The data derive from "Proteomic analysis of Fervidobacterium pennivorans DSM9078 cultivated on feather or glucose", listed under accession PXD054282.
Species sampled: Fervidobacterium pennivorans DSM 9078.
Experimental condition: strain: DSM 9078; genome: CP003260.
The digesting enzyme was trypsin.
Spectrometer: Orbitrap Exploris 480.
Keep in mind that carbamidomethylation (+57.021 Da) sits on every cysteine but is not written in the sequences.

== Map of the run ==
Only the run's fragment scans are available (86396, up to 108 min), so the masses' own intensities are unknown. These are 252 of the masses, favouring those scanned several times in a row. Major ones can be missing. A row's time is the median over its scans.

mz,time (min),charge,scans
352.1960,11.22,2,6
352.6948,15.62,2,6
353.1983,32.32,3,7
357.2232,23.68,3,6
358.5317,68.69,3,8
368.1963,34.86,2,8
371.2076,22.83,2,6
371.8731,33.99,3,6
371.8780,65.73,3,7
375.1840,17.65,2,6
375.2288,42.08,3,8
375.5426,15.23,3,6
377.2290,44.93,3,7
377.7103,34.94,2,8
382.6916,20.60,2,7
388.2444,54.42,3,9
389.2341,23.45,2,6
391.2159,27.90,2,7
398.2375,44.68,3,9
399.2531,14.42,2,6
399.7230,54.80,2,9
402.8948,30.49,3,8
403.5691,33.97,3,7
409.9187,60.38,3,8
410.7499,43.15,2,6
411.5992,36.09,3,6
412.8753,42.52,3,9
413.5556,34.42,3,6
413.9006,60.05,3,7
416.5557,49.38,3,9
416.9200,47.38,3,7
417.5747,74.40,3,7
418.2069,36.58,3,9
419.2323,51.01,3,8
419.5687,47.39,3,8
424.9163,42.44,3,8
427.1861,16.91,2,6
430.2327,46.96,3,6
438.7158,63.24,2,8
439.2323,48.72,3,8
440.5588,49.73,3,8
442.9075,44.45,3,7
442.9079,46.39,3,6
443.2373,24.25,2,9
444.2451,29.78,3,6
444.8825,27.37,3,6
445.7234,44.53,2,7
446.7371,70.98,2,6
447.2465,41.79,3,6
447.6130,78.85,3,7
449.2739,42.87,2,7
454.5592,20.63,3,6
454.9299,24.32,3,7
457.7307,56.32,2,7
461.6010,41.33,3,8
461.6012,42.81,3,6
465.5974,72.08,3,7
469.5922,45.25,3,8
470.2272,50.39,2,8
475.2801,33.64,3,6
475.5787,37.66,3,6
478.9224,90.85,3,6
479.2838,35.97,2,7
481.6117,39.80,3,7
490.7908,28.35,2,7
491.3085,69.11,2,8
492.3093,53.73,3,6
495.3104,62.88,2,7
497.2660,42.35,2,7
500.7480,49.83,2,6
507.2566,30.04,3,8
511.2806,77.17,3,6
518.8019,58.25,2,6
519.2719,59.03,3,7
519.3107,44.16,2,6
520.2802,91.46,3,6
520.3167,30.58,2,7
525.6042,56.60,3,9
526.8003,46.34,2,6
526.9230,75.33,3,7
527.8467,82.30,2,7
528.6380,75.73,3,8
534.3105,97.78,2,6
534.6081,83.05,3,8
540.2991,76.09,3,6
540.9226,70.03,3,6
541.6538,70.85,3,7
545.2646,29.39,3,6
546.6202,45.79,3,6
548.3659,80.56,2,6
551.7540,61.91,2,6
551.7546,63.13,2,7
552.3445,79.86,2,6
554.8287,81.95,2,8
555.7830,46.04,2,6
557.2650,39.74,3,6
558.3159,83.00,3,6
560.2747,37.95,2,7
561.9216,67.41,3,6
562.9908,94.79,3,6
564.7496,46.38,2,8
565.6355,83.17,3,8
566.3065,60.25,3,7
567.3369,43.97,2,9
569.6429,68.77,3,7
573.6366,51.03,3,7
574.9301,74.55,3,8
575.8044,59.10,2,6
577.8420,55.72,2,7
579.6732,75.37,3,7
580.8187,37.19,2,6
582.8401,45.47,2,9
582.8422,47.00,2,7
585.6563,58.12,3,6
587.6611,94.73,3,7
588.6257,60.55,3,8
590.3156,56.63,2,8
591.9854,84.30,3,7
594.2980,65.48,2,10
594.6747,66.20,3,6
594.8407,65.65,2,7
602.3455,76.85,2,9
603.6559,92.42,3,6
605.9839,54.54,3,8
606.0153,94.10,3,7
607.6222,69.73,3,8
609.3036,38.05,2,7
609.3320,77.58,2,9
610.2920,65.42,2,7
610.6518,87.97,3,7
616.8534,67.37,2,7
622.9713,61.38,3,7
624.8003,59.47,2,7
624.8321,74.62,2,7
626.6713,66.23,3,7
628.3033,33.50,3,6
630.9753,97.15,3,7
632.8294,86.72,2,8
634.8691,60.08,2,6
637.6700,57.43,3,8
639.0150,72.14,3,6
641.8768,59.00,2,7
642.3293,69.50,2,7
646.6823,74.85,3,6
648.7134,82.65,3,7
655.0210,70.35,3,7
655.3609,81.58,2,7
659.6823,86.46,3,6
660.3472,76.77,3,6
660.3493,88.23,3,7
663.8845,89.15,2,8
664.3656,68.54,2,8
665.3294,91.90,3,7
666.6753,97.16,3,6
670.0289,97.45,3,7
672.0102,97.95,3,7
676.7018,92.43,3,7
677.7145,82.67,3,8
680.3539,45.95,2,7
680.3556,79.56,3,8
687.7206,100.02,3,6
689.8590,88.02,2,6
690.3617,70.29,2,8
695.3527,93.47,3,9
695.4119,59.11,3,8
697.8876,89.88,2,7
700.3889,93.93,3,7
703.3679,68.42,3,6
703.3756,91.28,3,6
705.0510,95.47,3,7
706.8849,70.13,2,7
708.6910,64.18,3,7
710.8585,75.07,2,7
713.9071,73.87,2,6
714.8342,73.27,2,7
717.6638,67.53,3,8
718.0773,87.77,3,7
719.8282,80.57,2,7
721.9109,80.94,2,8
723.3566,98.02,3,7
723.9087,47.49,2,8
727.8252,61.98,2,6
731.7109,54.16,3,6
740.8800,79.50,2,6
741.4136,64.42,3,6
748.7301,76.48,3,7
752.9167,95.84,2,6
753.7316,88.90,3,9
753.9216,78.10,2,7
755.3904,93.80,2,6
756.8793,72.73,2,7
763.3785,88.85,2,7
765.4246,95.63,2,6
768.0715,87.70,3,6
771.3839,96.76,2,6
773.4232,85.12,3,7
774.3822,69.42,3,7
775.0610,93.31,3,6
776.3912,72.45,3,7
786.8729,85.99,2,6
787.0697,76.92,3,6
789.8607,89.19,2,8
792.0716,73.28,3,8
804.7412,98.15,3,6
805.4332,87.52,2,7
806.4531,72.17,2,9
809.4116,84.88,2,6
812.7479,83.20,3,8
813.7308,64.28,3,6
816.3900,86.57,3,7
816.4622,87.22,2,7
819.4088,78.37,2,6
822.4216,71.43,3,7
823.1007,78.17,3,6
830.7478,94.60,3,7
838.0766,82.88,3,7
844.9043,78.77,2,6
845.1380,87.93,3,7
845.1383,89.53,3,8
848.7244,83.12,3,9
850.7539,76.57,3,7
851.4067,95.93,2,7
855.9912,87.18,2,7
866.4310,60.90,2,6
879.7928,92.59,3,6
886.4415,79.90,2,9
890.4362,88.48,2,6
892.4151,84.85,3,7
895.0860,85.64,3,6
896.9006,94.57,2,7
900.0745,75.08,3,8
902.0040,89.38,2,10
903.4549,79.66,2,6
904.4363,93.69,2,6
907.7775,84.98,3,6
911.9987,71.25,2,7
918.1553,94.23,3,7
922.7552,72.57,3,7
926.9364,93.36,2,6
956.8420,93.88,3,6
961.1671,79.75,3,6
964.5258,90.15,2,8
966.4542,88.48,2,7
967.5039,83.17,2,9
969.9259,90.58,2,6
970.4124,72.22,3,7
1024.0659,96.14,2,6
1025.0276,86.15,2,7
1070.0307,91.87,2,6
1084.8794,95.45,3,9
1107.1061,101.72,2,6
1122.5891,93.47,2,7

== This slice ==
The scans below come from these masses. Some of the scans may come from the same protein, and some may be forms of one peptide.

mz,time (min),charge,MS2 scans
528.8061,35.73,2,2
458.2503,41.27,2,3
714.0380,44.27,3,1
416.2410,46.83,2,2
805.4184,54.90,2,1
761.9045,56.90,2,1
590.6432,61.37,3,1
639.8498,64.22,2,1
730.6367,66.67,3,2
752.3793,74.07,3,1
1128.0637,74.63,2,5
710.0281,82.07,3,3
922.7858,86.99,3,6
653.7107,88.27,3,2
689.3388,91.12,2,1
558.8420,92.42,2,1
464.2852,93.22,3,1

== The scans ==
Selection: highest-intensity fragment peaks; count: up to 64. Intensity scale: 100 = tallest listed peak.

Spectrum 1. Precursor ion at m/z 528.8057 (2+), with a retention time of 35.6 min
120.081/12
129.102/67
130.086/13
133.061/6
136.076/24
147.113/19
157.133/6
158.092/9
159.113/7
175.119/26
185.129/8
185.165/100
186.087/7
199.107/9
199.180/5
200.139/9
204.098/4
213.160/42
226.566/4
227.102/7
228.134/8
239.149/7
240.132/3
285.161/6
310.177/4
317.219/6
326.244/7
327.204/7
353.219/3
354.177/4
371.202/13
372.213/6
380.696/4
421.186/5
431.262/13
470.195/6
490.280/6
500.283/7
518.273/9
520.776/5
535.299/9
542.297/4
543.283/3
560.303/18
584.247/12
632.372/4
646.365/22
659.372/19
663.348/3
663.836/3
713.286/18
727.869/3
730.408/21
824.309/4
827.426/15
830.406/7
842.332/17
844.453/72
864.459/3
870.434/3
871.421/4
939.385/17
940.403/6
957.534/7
Matched peaks:
y(1)+ 147.113
y(3)+ 317.219
y(4)+ 431.262
y(5)+ 560.303
y(6)+ 659.372
y(7)+ 730.408
y(8)+ 844.453
y(9)+ 957.534
b(2)+ 213.160
b(3)+ 327.204
y(1)-H2O+ 129.102
y(1)-NH3+ 130.086
y(5)-H2O+ 542.297
y(5)-NH3+ 543.283
y(8)-NH3+ 827.426
b(3)-NH3+ 310.177
a(2)+ 185.165
internal NA-CO 158.092
internal NA 186.087
internal IN-CO 200.139
internal IN 228.134
Proposed peptides:
1. VINAVENGLK - near certain
Protein: EDD domain protein, DegV family (Ferpe_0646, H9UB82)

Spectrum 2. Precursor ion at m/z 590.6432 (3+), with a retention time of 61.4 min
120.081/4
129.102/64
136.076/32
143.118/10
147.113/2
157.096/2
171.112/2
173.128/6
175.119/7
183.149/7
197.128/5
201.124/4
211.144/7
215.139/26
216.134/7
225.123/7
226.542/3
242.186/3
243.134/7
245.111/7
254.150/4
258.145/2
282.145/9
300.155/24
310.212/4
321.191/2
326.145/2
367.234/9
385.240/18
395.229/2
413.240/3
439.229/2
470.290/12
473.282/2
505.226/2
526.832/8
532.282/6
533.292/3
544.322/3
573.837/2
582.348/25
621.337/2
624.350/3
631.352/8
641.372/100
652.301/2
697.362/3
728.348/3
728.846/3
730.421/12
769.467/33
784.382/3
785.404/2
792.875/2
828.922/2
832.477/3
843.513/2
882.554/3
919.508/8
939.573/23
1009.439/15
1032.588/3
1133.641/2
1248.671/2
Matched peaks:
y(1)+ 147.113
y(4)+ 533.292
y(7)+ 832.477
y(8)+ 919.508
y(9)+ 1032.588
y(10)+ 1133.641
y(11)+ 1248.671
y(14)++ 785.404
y(15)++ 828.922
b(2)+ 201.124
b(3)+ 258.145
y(1)-H2O+ 129.102
y(12)-H2O++ 697.362
a(2)+ 173.128
immonium Y 136.076
Proposed peptides:
1. LSGTYDTISSIVKEEK - very likely
Protein: EDD domain protein, DegV family (Ferpe_0646, H9UB82)

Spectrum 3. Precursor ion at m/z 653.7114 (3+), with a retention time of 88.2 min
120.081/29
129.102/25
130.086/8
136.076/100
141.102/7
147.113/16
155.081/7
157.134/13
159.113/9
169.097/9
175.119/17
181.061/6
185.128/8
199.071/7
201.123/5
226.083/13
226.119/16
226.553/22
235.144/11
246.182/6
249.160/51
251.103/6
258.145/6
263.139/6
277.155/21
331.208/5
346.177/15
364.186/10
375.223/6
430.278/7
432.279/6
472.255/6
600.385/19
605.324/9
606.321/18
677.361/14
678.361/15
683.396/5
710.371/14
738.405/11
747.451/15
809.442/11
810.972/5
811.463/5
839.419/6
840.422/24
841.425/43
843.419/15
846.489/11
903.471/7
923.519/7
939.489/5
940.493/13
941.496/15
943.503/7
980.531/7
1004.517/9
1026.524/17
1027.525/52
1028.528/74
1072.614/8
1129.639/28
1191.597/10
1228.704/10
Matched peaks:
y(1)+ 175.119
y(3)+ 331.208
y(4)+ 430.278
y(6)+ 600.385
y(7)+ 747.451
y(10)+ 1072.614
y(11)+ 1129.639
y(12)+ 1228.704
y(16)++ 810.972
y(17)++ 846.489
y(19)++ 923.519
immonium F 120.081
Proposed peptides:
1. IGPAIAAHVGPEVFGLVVGR - near certain
Protein: EDD domain protein, DegV family (Ferpe_0646, H9UB82)

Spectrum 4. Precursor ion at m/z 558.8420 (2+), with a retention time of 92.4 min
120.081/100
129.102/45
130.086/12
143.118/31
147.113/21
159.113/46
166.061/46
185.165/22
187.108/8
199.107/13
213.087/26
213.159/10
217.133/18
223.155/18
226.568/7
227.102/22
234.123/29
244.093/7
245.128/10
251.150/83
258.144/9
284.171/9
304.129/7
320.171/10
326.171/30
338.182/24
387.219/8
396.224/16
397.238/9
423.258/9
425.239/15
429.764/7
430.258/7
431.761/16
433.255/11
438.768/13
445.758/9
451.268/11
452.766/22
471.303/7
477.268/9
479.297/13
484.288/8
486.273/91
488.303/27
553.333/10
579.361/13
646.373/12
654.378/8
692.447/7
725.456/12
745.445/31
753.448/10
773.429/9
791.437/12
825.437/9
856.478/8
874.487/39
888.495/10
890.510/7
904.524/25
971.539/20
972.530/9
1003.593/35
Matched peaks:
y(1)+ 147.113
y(4)+ 579.361
y(5)+ 692.447
y(7)+ 904.524
y(7)++ 452.766
b(2)+ 213.159
b(4)+ 425.239
y(1)-H2O+ 129.102
y(1)-NH3+ 130.086
a(2)+ 185.165
Proposed peptides:
1. VLDPLYLRK - toss-up
Protein: Hydro-lyase, Fe-S type, tartrate/fumarate subfamily (Ferpe_0624, H9UB60), if the peptide is right

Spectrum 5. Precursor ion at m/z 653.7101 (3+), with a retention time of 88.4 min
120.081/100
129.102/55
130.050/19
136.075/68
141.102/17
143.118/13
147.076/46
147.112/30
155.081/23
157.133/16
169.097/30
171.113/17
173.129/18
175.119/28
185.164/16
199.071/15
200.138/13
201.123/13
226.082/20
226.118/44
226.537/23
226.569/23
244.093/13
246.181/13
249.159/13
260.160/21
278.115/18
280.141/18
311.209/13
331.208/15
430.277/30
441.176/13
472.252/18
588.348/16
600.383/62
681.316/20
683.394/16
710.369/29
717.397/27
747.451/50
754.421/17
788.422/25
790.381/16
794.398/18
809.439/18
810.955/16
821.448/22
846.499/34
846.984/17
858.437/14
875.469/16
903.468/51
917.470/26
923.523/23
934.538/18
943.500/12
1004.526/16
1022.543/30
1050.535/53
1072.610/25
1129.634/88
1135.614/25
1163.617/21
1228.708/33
The same precursor as scan 3 and at about the same time. The peaks in common include that scan's y(4)+, y(6)+, y(7)+, y(10)+, y(11)+, y(12)+, y(16)++ and y(19)++.
Matched peaks:
y(1)+ 175.119
y(3)+ 331.208
y(4)+ 430.277
y(6)+ 600.383
y(7)+ 747.451
y(10)+ 1072.610
y(11)+ 1129.634
y(12)+ 1228.708
y(13)++ 683.394
y(15)++ 754.421
y(16)++ 810.955
y(19)++ 923.523
b(2)+ 171.113
a(2)+ 143.118
internal GPA 226.118
internal AAH 280.141
immonium F 120.081
Proposed peptides:
1. IGPAIAAHVGPEVFGLVVGR - near certain
Protein: EDD domain protein, DegV family (Ferpe_0646, H9UB82)

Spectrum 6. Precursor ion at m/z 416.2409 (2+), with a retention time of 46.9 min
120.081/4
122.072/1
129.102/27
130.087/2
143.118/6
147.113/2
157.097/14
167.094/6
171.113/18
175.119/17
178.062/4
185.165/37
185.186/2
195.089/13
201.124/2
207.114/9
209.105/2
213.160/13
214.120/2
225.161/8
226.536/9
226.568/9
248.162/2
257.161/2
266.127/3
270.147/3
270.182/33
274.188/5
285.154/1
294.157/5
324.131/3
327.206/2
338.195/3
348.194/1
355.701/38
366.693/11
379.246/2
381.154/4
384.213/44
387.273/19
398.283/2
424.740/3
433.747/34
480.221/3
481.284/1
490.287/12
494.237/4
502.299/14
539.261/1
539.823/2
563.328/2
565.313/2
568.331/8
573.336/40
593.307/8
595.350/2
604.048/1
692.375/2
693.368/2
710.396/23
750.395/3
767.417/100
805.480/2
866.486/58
Matched peaks: none made
Proposed peptides: unassigned
Part of the spectrum fits: IGVIVGHADIVR, 3+, precursor 416.92. Ions: b(2)+ 171.113, y(1)+ 175.119, b(3)+ 270.182, y(2)+ 274.188, y(3)+ 387.273, y(4)+ 502.299, y(5)+ 573.336, y(6)+ 710.396, y(7)+ 767.417, y(8)+ 866.486

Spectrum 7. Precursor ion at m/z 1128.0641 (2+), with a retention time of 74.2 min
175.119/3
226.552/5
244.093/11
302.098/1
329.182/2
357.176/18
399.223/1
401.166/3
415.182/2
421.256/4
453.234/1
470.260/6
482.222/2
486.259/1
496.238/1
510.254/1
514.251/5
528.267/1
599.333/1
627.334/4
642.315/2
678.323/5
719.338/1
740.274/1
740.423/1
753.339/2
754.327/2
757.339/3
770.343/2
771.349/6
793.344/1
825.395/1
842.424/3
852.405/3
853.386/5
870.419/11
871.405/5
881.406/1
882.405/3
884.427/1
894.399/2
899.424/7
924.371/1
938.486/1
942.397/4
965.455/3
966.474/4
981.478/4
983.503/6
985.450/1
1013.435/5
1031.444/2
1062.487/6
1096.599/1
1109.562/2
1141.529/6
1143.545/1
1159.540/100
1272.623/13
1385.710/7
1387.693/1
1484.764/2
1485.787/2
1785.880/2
Matched peaks:
y(6)+ 678.323
y(7)+ 793.344
y(8)+ 894.399
y(10)+ 1062.487
y(11)+ 1159.540
y(12)+ 1272.623
y(13)+ 1385.710
y(14)+ 1484.764
y(17)+ 1785.880
b(2)+ 244.093
b(3)+ 357.176
b(4)+ 470.260
b(7)+ 771.349
b(8)+ 870.419
b(9)+ 983.503
y(11)-H2O+ 1141.529
y(17)-H2O++ 884.427
b(4)-NH3+ 453.234
b(5)-NH3+ 510.254
b(7)-H2O+ 753.339
b(7)-NH3+ 754.327
b(8)-H2O+ 852.405
b(8)-NH3+ 853.386
b(9)-NH3+ 966.474
a(3)+ 329.182
a(8)+ 842.424
internal GDE 302.098
internal LIGD 399.223
internal GDEV 401.166
internal IGDE 415.182
internal PPATD 482.222
Proposed peptides:
1. NELIGDEVIIPPATDCQTAAK - near certain
Protein: Peroxiredoxin (Ferpe_1805, H9UEB5)

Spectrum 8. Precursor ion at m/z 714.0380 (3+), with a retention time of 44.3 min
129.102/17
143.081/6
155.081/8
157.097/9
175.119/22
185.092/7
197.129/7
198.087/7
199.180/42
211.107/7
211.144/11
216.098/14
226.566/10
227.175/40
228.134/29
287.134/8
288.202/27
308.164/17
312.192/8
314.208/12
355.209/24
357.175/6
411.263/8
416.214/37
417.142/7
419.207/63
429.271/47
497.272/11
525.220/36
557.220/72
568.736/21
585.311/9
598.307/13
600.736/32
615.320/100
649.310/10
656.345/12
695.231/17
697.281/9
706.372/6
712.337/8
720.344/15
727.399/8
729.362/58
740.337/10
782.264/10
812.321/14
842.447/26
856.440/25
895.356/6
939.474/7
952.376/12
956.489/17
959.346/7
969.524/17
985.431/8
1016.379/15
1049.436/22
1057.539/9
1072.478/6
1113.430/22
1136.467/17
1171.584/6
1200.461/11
Matched peaks:
y(1)+ 175.119
y(5)+ 615.320
y(5)++ 308.164
y(6)+ 729.362
y(7)+ 842.447
y(8)+ 956.489
y(9)+ 1057.539
y(10)+ 1171.584
b(2)+ 228.134
b(3)+ 357.175
b(6)+ 727.399
b(7)+ 856.440
b(8)+ 969.524
b(12)++ 706.372
y(6)-NH3+ 712.337
b(2)-NH3+ 211.107
Proposed peptides:
1. VQEKLEEINTNLNPNTQR - near certain
Protein: Hydro-lyase, Fe-S type, tartrate/fumarate subfamily (Ferpe_0624, H9UB60)

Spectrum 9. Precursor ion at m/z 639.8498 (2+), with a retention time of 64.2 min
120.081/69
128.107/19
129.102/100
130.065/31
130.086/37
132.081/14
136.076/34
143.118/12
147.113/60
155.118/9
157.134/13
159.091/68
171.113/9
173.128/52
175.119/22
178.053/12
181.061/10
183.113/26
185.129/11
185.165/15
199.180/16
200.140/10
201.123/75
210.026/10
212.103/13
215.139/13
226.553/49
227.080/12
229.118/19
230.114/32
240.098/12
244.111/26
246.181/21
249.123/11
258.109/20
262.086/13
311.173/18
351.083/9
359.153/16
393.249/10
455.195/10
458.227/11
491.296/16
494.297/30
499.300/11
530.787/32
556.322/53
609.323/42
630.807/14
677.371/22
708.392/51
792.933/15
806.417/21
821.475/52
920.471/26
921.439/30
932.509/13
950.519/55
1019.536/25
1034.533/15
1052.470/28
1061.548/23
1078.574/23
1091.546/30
Matched peaks:
y(1)+ 147.113
y(2)+ 246.181
y(3)+ 393.249
y(4)+ 494.297
y(5)+ 609.323
y(6)+ 708.392
y(7)+ 821.475
y(8)+ 950.519
y(9)+ 1078.574
b(2)+ 201.123
b(4)+ 458.227
y(1)-H2O+ 129.102
y(1)-NH3+ 130.086
y(8)-H2O+ 932.509
y(9)-NH3+ 1061.548
y(9)-H2O++ 530.787
b(2)-H2O+ 183.113
b(3)-H2O+ 311.173
a(2)+ 173.128
internal TQ-H2O 212.103
internal TQ 230.114
internal QE-H2O 240.098
internal TF 249.123
internal QE 258.109
internal TQE 359.153
immonium F 120.081
Proposed peptides:
1. VTQEIVDTFVK - likely
2. VTQELVDTFVK - long shot
Protein: EDD domain protein, DegV family (Ferpe_0646, H9UB82)

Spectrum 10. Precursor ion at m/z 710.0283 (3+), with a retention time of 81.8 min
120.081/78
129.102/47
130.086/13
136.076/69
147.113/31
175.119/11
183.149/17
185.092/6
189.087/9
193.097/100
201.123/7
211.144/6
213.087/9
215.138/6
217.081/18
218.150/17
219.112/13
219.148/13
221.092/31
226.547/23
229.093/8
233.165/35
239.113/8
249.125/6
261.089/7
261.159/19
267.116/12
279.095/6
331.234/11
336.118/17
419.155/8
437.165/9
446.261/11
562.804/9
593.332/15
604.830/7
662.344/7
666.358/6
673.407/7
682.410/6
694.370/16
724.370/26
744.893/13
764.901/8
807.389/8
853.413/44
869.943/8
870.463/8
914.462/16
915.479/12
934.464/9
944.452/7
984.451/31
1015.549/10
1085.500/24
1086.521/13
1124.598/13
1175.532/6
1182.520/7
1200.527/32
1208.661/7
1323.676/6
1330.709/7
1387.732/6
Matched peaks:
y(1)+ 147.113
y(8)+ 1015.549
y(11)+ 1330.709
y(12)+ 1387.732
y(12)++ 694.370
y(13)++ 744.893
y(15)++ 869.943
y(16)++ 934.464
b(2)+ 261.159
y(1)-H2O+ 129.102
y(1)-NH3+ 130.086
a(2)+ 233.165
immonium F 120.081
immonium Y 136.076
Proposed peptides:
1. LFESYTGPFANEIRENIK - very likely
Protein: Hydro-lyase, Fe-S type, tartrate/fumarate subfamily (Ferpe_0624, H9UB60)

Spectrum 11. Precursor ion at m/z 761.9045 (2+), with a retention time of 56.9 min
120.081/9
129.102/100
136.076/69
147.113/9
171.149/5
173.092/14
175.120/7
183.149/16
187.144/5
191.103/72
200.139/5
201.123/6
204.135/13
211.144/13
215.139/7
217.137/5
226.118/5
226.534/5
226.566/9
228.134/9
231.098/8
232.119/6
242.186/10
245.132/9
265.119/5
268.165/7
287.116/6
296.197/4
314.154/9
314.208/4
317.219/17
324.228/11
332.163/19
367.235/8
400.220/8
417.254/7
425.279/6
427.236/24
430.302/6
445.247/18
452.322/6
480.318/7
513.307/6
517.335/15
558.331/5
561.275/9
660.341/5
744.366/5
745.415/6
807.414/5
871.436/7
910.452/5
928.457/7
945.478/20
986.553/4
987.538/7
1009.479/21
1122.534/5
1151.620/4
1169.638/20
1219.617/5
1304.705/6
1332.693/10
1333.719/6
Matched peaks:
y(2)+ 191.103
b(2)+ 242.186
b(4)+ 452.322
b(11)+ 1169.638
b(12)+ 1332.693
y(2)-H2O+ 173.092
b(11)-H2O+ 1151.620
a(12)+ 1304.705
internal PIL 324.228
immonium Y 136.076
Proposed peptides:
1. IKPILTTTEDGYTA - likely
Protein: EDD domain protein, DegV family (Ferpe_0646, H9UB82), if the peptide is right

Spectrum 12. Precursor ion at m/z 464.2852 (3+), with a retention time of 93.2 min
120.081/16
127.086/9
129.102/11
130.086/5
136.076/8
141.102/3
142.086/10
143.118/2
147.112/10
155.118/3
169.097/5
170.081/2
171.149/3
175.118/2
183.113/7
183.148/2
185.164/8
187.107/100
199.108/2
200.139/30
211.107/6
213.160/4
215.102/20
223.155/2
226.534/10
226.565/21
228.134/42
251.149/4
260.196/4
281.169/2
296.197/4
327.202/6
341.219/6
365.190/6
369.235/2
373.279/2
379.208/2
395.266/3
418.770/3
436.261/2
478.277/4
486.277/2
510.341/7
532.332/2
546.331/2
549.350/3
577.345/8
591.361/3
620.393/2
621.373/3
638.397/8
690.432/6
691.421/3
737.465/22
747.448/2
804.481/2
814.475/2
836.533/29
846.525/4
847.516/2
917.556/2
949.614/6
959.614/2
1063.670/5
Matched peaks:
y(1)+ 147.112
y(2)+ 260.196
y(3)+ 373.279
y(4)+ 510.341
y(5)+ 638.397
y(6)+ 737.465
y(6)++ 369.235
y(7)+ 836.533
y(7)++ 418.770
y(8)+ 949.614
y(9)++ 532.332
b(2)+ 215.102
y(1)-H2O+ 129.102
y(1)-NH3+ 130.086
y(5)-NH3+ 621.373
a(2)+ 187.107
internal VI-CO 185.164
internal IN-CO 200.139
internal VI 213.160
internal HI-CO 223.155
internal IN 228.134
internal HI 251.149
internal VIN 327.202
internal INI 341.219
internal VQH 365.190
internal QHI 379.208
internal VQHI 478.277
Proposed peptides:
1. DVINIVVQHILK - near certain
Protein: Hydro-lyase, Fe-S type, tartrate/fumarate subfamily (Ferpe_0624, H9UB60)

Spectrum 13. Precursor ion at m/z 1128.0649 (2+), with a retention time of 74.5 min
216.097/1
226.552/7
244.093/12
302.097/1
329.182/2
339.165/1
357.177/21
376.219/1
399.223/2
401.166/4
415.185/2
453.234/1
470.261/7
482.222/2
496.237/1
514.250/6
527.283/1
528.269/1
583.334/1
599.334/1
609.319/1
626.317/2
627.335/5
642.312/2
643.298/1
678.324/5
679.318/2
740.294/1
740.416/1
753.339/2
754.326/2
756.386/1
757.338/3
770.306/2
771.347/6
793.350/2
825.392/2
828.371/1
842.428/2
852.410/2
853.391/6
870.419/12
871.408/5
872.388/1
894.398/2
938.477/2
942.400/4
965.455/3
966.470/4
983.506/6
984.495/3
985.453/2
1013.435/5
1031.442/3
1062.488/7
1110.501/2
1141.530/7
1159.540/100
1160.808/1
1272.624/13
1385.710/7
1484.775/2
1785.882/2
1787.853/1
The same precursor as scan 7 and at about the same time. Recurring here: scan 7's y(7)+, y(8)+, y(10)+, y(11)+, y(12)+, y(13)+, y(14)+ and y(17)+.
Matched peaks:
y(6)+ 678.324
y(7)+ 793.350
y(8)+ 894.398
y(10)+ 1062.488
y(11)+ 1159.540
y(12)+ 1272.624
y(13)+ 1385.710
y(14)+ 1484.775
y(17)+ 1785.882
b(2)+ 244.093
b(3)+ 357.177
b(4)+ 470.261
b(5)+ 527.283
b(6)+ 642.312
b(7)+ 771.347
b(8)+ 870.419
b(9)+ 983.506
y(11)-H2O+ 1141.530
b(3)-H2O+ 339.165
b(4)-NH3+ 453.234
b(7)-H2O+ 753.339
b(7)-NH3+ 754.326
b(8)-H2O+ 852.410
b(8)-NH3+ 853.391
b(9)-NH3+ 966.470
a(2)+ 216.097
a(3)+ 329.182
a(8)+ 842.428
internal GDE 302.097
internal LIGD 399.223
internal GDEV 401.166
internal IGDE 415.185
internal PPATD 482.222
Proposed peptides:
1. NELIGDEVIIPPATDCQTAAK - near certain
Protein: Peroxiredoxin (Ferpe_1805, H9UEB5)

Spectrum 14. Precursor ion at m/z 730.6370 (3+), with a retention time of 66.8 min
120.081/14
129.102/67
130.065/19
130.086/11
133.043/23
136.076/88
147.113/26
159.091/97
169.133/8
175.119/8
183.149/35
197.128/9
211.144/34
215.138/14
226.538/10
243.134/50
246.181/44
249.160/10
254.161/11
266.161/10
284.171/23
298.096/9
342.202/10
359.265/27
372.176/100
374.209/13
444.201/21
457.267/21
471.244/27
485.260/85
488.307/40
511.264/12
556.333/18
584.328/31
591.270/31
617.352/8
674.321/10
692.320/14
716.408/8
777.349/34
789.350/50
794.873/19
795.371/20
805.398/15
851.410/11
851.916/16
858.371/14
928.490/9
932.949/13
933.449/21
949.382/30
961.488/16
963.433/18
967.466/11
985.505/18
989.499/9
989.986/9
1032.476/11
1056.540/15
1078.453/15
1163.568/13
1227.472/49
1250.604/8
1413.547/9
Matched peaks:
y(1)+ 147.113
y(2)+ 284.171
y(3)+ 444.201
y(4)+ 591.270
y(5)+ 777.349
y(6)+ 963.433
y(7)+ 1078.453
b(2)+ 254.161
b(4)+ 511.264
b(5)+ 674.321
b(6)+ 789.350
b(7)+ 949.382
b(9)+ 1227.472
b(10)+ 1413.547
y(1)-H2O+ 129.102
y(1)-NH3+ 130.086
y(2)-H2O+ 266.161
immonium F 120.081
immonium C(cam) 133.043
immonium Y 136.076
immonium W 159.091
Proposed peptides:
1. RPQEYDCYDWWFCHK - near certain
Protein: Peroxiredoxin (Ferpe_1805, H9UEB5)
Another precursor seems to contribute: LPLYITENGMAGPDKLENGR, 3+, precursor 730.04. Ions: y(1)+ 175.119, b(2)+ 211.144, y(6)+ 716.408, y(8)+ 928.490, y(9)+ 985.505, y(10)+ 1056.540

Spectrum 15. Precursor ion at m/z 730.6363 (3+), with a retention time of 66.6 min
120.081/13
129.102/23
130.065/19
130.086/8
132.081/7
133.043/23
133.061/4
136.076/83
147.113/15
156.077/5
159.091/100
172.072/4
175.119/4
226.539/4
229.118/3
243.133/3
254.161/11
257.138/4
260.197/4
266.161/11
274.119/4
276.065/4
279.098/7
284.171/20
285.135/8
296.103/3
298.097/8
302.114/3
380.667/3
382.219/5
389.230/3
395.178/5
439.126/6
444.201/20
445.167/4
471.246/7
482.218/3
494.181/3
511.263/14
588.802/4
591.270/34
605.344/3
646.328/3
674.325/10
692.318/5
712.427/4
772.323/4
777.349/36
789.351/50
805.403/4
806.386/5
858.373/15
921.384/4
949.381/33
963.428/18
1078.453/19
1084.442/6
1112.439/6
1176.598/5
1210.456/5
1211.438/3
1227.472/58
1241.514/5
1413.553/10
The same precursor as scan 14 and at about the same time. Shared peaks include scan 14's b(10)+, y(1)+, y(2)+, y(3)+, y(4)+, y(5)+, y(6)+ and y(7)+.
Matched peaks:
y(1)+ 147.113
y(2)+ 284.171
y(3)+ 444.201
y(4)+ 591.270
y(5)+ 777.349
y(6)+ 963.428
y(6)++ 482.218
y(7)+ 1078.453
y(8)+ 1241.514
b(2)+ 254.161
b(3)+ 382.219
b(4)+ 511.263
b(5)+ 674.325
b(6)+ 789.351
b(6)++ 395.178
b(7)+ 949.381
b(8)+ 1112.439
b(9)+ 1227.472
b(10)+ 1413.553
y(1)-H2O+ 129.102
y(1)-NH3+ 130.086
y(2)-H2O+ 266.161
y(5)-NH3++ 380.667
b(6)-NH3+ 772.323
b(9)-NH3+ 1210.456
a(5)+ 646.328
a(7)+ 921.384
internal DW-CO 274.119
internal DC 276.065
internal YD 279.098
internal CH 298.097
internal DW 302.114
internal YDC 439.126
internal FCH 445.167
internal WFC 494.181
immonium F 120.081
immonium C(cam) 133.043
immonium Y 136.076
immonium W 159.091
Proposed peptides:
1. RPQEYDCYDWWFCHK - near certain
Protein: Peroxiredoxin (Ferpe_1805, H9UEB5)

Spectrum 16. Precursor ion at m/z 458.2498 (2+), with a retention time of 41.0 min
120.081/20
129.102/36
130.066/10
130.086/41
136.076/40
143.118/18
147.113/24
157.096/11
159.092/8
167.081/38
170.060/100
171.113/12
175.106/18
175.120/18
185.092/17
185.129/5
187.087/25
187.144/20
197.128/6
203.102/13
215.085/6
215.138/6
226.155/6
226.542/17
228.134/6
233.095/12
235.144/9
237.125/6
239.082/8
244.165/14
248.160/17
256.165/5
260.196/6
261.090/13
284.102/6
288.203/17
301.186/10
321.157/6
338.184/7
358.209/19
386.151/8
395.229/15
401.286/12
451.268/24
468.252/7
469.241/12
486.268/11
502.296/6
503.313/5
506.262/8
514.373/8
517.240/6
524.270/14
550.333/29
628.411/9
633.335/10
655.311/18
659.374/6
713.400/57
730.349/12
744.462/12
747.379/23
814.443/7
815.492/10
Matched peaks:
y(1)+ 175.120
y(2)+ 338.184
y(3)+ 451.268
y(4)+ 550.333
y(5)+ 713.400
y(6)+ 814.443
b(2)+ 203.102
y(2)-NH3+ 321.157
b(2)-H2O+ 185.092
a(2)+ 175.106
immonium Y 136.076
Proposed peptides:
1. TTYVLYR - near certain
Protein: EDD domain protein, DegV family (Ferpe_0646, H9UB82)

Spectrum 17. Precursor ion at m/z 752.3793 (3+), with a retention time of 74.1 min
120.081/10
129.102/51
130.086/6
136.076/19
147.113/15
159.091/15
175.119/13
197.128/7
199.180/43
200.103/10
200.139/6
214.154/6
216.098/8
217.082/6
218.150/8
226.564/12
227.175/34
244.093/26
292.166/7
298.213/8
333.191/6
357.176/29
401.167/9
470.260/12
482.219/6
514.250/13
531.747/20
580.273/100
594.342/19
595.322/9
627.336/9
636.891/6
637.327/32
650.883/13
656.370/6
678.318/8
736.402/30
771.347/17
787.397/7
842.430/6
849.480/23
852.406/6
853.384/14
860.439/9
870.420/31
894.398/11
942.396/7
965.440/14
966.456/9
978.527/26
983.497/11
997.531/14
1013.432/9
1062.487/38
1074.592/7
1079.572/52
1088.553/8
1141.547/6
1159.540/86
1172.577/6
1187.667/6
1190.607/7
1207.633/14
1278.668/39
Same neutral mass as scan 13, in a different charge state and at about the same time. The peaks in common include scan 13's b(4)+, b(7)+, b(8)+, b(9)+, y(6)+, y(8)+, y(10)+ and y(11)+.
Matched peaks:
y(1)+ 147.113
y(2)+ 218.150
y(6)+ 678.318
y(8)+ 894.398
y(9)+ 965.440
y(10)+ 1062.487
y(10)++ 531.747
y(11)+ 1159.540
y(11)++ 580.273
b(2)+ 244.093
b(3)+ 357.176
b(4)+ 470.260
b(7)+ 771.347
b(8)+ 870.420
b(9)+ 983.497
y(1)-H2O+ 129.102
y(1)-NH3+ 130.086
y(2)-H2O+ 200.139
b(8)-H2O+ 852.406
a(2)+ 216.098
a(8)+ 842.430
internal LI-CO 199.180
internal TD 217.082
internal LI 227.175
internal GDEV 401.167
Proposed peptides:
1. NELIGDEVIIPPATDCQTAAK - near certain
Protein: Peroxiredoxin (Ferpe_1805, H9UEB5)

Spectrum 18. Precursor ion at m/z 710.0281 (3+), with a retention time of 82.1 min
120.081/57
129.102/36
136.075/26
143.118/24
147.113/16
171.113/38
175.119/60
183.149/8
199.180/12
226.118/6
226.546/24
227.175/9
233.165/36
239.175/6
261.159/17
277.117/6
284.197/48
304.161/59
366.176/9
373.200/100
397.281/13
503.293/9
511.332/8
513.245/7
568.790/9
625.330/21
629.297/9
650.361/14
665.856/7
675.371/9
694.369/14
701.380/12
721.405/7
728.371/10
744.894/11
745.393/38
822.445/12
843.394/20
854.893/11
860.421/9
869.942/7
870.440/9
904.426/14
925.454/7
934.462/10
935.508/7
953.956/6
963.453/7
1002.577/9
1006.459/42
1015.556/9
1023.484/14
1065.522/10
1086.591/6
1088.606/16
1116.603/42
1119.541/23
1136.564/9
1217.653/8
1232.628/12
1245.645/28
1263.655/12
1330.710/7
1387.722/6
The same precursor as scan 10 and at about the same time. Recurring here: that scan's y(1)+, y(8)+, y(11)+, y(12)+, y(12)++, y(13)++, y(15)++ and y(16)++.
Matched peaks:
y(1)+ 147.113
y(8)+ 1015.556
y(9)+ 1086.591
y(11)+ 1330.710
y(11)++ 665.856
y(12)+ 1387.722
y(12)++ 694.369
y(13)++ 744.894
y(15)++ 869.942
y(16)++ 934.462
b(2)+ 261.159
y(1)-H2O+ 129.102
y(16)-H2O++ 925.454
a(2)+ 233.165
immonium F 120.081
immonium Y 136.075
y(15)++ 13C 870.440
Proposed peptides:
1. LFESYTGPFANEIRENIK - very likely
Protein: Hydro-lyase, Fe-S type, tartrate/fumarate subfamily (Ferpe_0624, H9UB60)

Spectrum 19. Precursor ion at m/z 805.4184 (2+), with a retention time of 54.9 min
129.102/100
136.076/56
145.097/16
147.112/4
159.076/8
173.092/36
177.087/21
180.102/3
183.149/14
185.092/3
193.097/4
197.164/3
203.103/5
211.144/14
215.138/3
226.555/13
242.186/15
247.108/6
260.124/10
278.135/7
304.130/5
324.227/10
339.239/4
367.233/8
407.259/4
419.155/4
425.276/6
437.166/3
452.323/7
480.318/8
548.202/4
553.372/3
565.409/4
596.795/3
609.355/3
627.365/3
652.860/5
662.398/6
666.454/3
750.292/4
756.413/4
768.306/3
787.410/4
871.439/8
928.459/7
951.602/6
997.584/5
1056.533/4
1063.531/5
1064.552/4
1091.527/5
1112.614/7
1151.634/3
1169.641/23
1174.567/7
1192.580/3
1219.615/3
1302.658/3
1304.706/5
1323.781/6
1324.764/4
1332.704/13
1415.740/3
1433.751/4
Matched peaks:
y(2)+ 177.087
y(3)+ 278.135
b(2)+ 242.186
b(3)+ 339.239
b(4)+ 452.323
b(5)+ 565.409
b(6)+ 666.454
b(9)+ 997.584
b(10)+ 1112.614
b(11)+ 1169.641
b(12)+ 1332.704
b(13)+ 1433.751
y(2)-H2O+ 159.076
y(3)-H2O+ 260.124
b(11)-H2O+ 1151.634
b(13)-H2O+ 1415.740
a(12)+ 1304.706
internal PIL 324.227
internal PILT 425.276
internal DGYT 437.166
immonium Y 136.076
Proposed peptides:
1. IKPILTTTEDGYTAS - near certain
Protein: EDD domain protein, DegV family (Ferpe_0646, H9UB82)

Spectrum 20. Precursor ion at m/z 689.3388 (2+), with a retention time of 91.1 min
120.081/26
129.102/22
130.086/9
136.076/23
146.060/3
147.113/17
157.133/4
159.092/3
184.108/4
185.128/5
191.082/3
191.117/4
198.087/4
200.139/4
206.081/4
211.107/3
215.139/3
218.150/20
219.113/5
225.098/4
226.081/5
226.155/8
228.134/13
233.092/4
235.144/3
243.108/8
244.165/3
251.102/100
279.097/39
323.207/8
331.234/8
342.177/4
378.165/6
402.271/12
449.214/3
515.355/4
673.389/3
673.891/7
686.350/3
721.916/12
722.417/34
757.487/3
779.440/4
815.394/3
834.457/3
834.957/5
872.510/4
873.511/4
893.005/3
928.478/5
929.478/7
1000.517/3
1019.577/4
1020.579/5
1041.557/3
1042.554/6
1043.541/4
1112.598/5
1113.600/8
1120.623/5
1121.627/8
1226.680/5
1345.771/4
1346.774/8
Matched peaks:
y(1)+ 147.113
y(2)+ 244.165
y(5)++ 342.177
b(2)+ 219.113
y(1)-H2O+ 129.102
y(1)-NH3+ 130.086
y(2)-H2O+ 226.155
a(2)+ 191.117
immonium F 120.081
immonium Y 136.076
Proposed peptides:
1. FALFTDEYFPK - toss-up
Protein: Hydro-lyase, Fe-S type, tartrate/fumarate subfamily (Ferpe_0624, H9UB60), if the peptide is right
Another precursor seems to contribute: DYVQNPPKTFDELIALAK, 3+, precursor 688.03. Ions: y(2)+ 218.150, b(2)+ 279.097, y(3)+ 331.234, b(3)+ 378.165, y(4)+ 402.271, y(5)+ 515.355, y(7)+ 757.487, y(8)+ 872.510, y(9)+ 1019.577, y(10)+ 1120.623, y(12)+ 1345.771

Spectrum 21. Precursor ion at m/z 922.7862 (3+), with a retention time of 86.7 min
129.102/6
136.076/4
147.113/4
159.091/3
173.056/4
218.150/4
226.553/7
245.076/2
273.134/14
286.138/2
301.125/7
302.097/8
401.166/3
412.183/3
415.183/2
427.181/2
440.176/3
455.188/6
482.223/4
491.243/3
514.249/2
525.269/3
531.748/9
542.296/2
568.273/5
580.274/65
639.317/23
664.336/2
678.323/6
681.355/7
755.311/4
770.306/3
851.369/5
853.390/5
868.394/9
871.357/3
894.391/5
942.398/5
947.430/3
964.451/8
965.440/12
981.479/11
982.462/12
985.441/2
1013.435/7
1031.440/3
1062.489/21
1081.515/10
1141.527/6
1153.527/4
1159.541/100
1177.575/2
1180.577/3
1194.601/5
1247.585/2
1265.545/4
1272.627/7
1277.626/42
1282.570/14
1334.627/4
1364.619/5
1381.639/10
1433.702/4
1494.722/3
Against scan 17, the neutral mass is about 511.22 Da heavier. Shared peaks include scan 17's y(2)+, y(6)+, y(8)+, y(9)+, y(10)+, y(10)++, y(11)+ and y(11)++. Shifted by that mass: that scan's b(2)+ to 755.311 (b(6)+ here), b(3)+ to 868.394 (b(7)+ here), b(4)+ to 981.479 (b(8)+ here), b(7)+ to 1282.570 (b(11)+ here), b(8)+ to 1381.639 (b(12)+ here).
Matched peaks:
y(1)+ 147.113
y(2)+ 218.150
y(6)+ 678.323
y(8)+ 894.391
y(9)+ 965.440
y(10)+ 1062.489
y(10)++ 531.748
y(11)+ 1159.541
y(11)++ 580.274
y(12)+ 1272.627
b(6)+ 755.311
b(7)+ 868.394
b(8)+ 981.479
b(10)+ 1153.527
b(11)+ 1282.570
b(12)+ 1381.639
b(13)+ 1494.722
y(1)-H2O+ 129.102
y(9)-H2O+ 947.430
y(11)-H2O+ 1141.527
b(7)-NH3+ 851.369
b(8)-NH3+ 964.451
b(11)-NH3+ 1265.545
b(12)-NH3+ 1364.619
a(2)+ 273.134
internal GD 173.056
internal DE 245.076
internal IGD 286.138
internal GDE 302.097
internal GDEV 401.166
internal IGDE 415.183
internal PNNE 455.188
internal PPATD 482.223
internal PNNEL 568.273
internal PNNELI 681.355
immonium W 159.091
Proposed peptides:
1. NWPNNELIGDEVIIPPATDCQTAAK - near certain
Protein: Peroxiredoxin (Ferpe_1805, H9UEB5)

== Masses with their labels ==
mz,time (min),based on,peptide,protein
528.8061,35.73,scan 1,VINAVENGLK,"EDD domain protein, DegV family (H9UB82)"
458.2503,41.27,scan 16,TTYVLYR,"EDD domain protein, DegV family (H9UB82)"
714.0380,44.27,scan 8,VQEKLEEINTNLNPNTQR,"Hydro-lyase, Fe-S type, tartrate/fumarate subfamily (H9UB60)"
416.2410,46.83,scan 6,unknown,-
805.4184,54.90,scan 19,IKPILTTTEDGYTAS,"EDD domain protein, DegV family (H9UB82)"
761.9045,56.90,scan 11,IKPILTTTEDGYTA (uncertain),"EDD domain protein, DegV family (H9UB82), if the peptide is right"
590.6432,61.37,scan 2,LSGTYDTISSIVKEEK,"EDD domain protein, DegV family (H9UB82)"
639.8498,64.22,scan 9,VTQEIVDTFVK (I or L uncertain),"EDD domain protein, DegV family (H9UB82)"
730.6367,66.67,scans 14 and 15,RPQEYDCYDWWFCHK,Peroxiredoxin (H9UEB5)
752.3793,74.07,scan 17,NELIGDEVIIPPATDCQTAAK,Peroxiredoxin (H9UEB5)
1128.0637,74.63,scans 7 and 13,NELIGDEVIIPPATDCQTAAK,Peroxiredoxin (H9UEB5)
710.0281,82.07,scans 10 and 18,LFESYTGPFANEIRENIK,"Hydro-lyase, Fe-S type, tartrate/fumarate subfamily (H9UB60)"
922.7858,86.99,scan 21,NWPNNELIGDEVIIPPATDCQTAAK,Peroxiredoxin (H9UEB5)
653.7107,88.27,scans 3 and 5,IGPAIAAHVGPEVFGLVVGR,"EDD domain protein, DegV family (H9UB82)"
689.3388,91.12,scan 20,FALFTDEYFPK (only a guess),"Hydro-lyase, Fe-S type, tartrate/fumarate subfamily (H9UB60), if the peptide is right"
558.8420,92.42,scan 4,VLDPLYLRK (uncertain),"Hydro-lyase, Fe-S type, tartrate/fumarate subfamily (H9UB60), if the peptide is right"
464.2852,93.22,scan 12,DVINIVVQHILK,"Hydro-lyase, Fe-S type, tartrate/fumarate subfamily (H9UB60)"

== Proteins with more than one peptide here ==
- Scans 1, 2, 3, 5, 9, 16 and 19: 6 peptides of EDD domain protein, DegV family (Ferpe_0646, H9UB82). These scans cover residues 91-106, 122-149, 182-196 and 254-273 of its 275 residues. Scan 11 may belong here too.
- Scans 7, 13, 14, 15, 17 and 21: 3 peptides of Peroxiredoxin (Ferpe_1805, H9UEB5). These scans cover residues 170-209 of its 212 residues.
- Scans 8, 10, 12 and 18: 3 peptides of Hydro-lyase, Fe-S type, tartrate/fumarate subfamily (Ferpe_0624, H9UB60). These scans cover residues 13-48 and 159-170 of its 277 residues. Scans 4 and 20 may belong here too.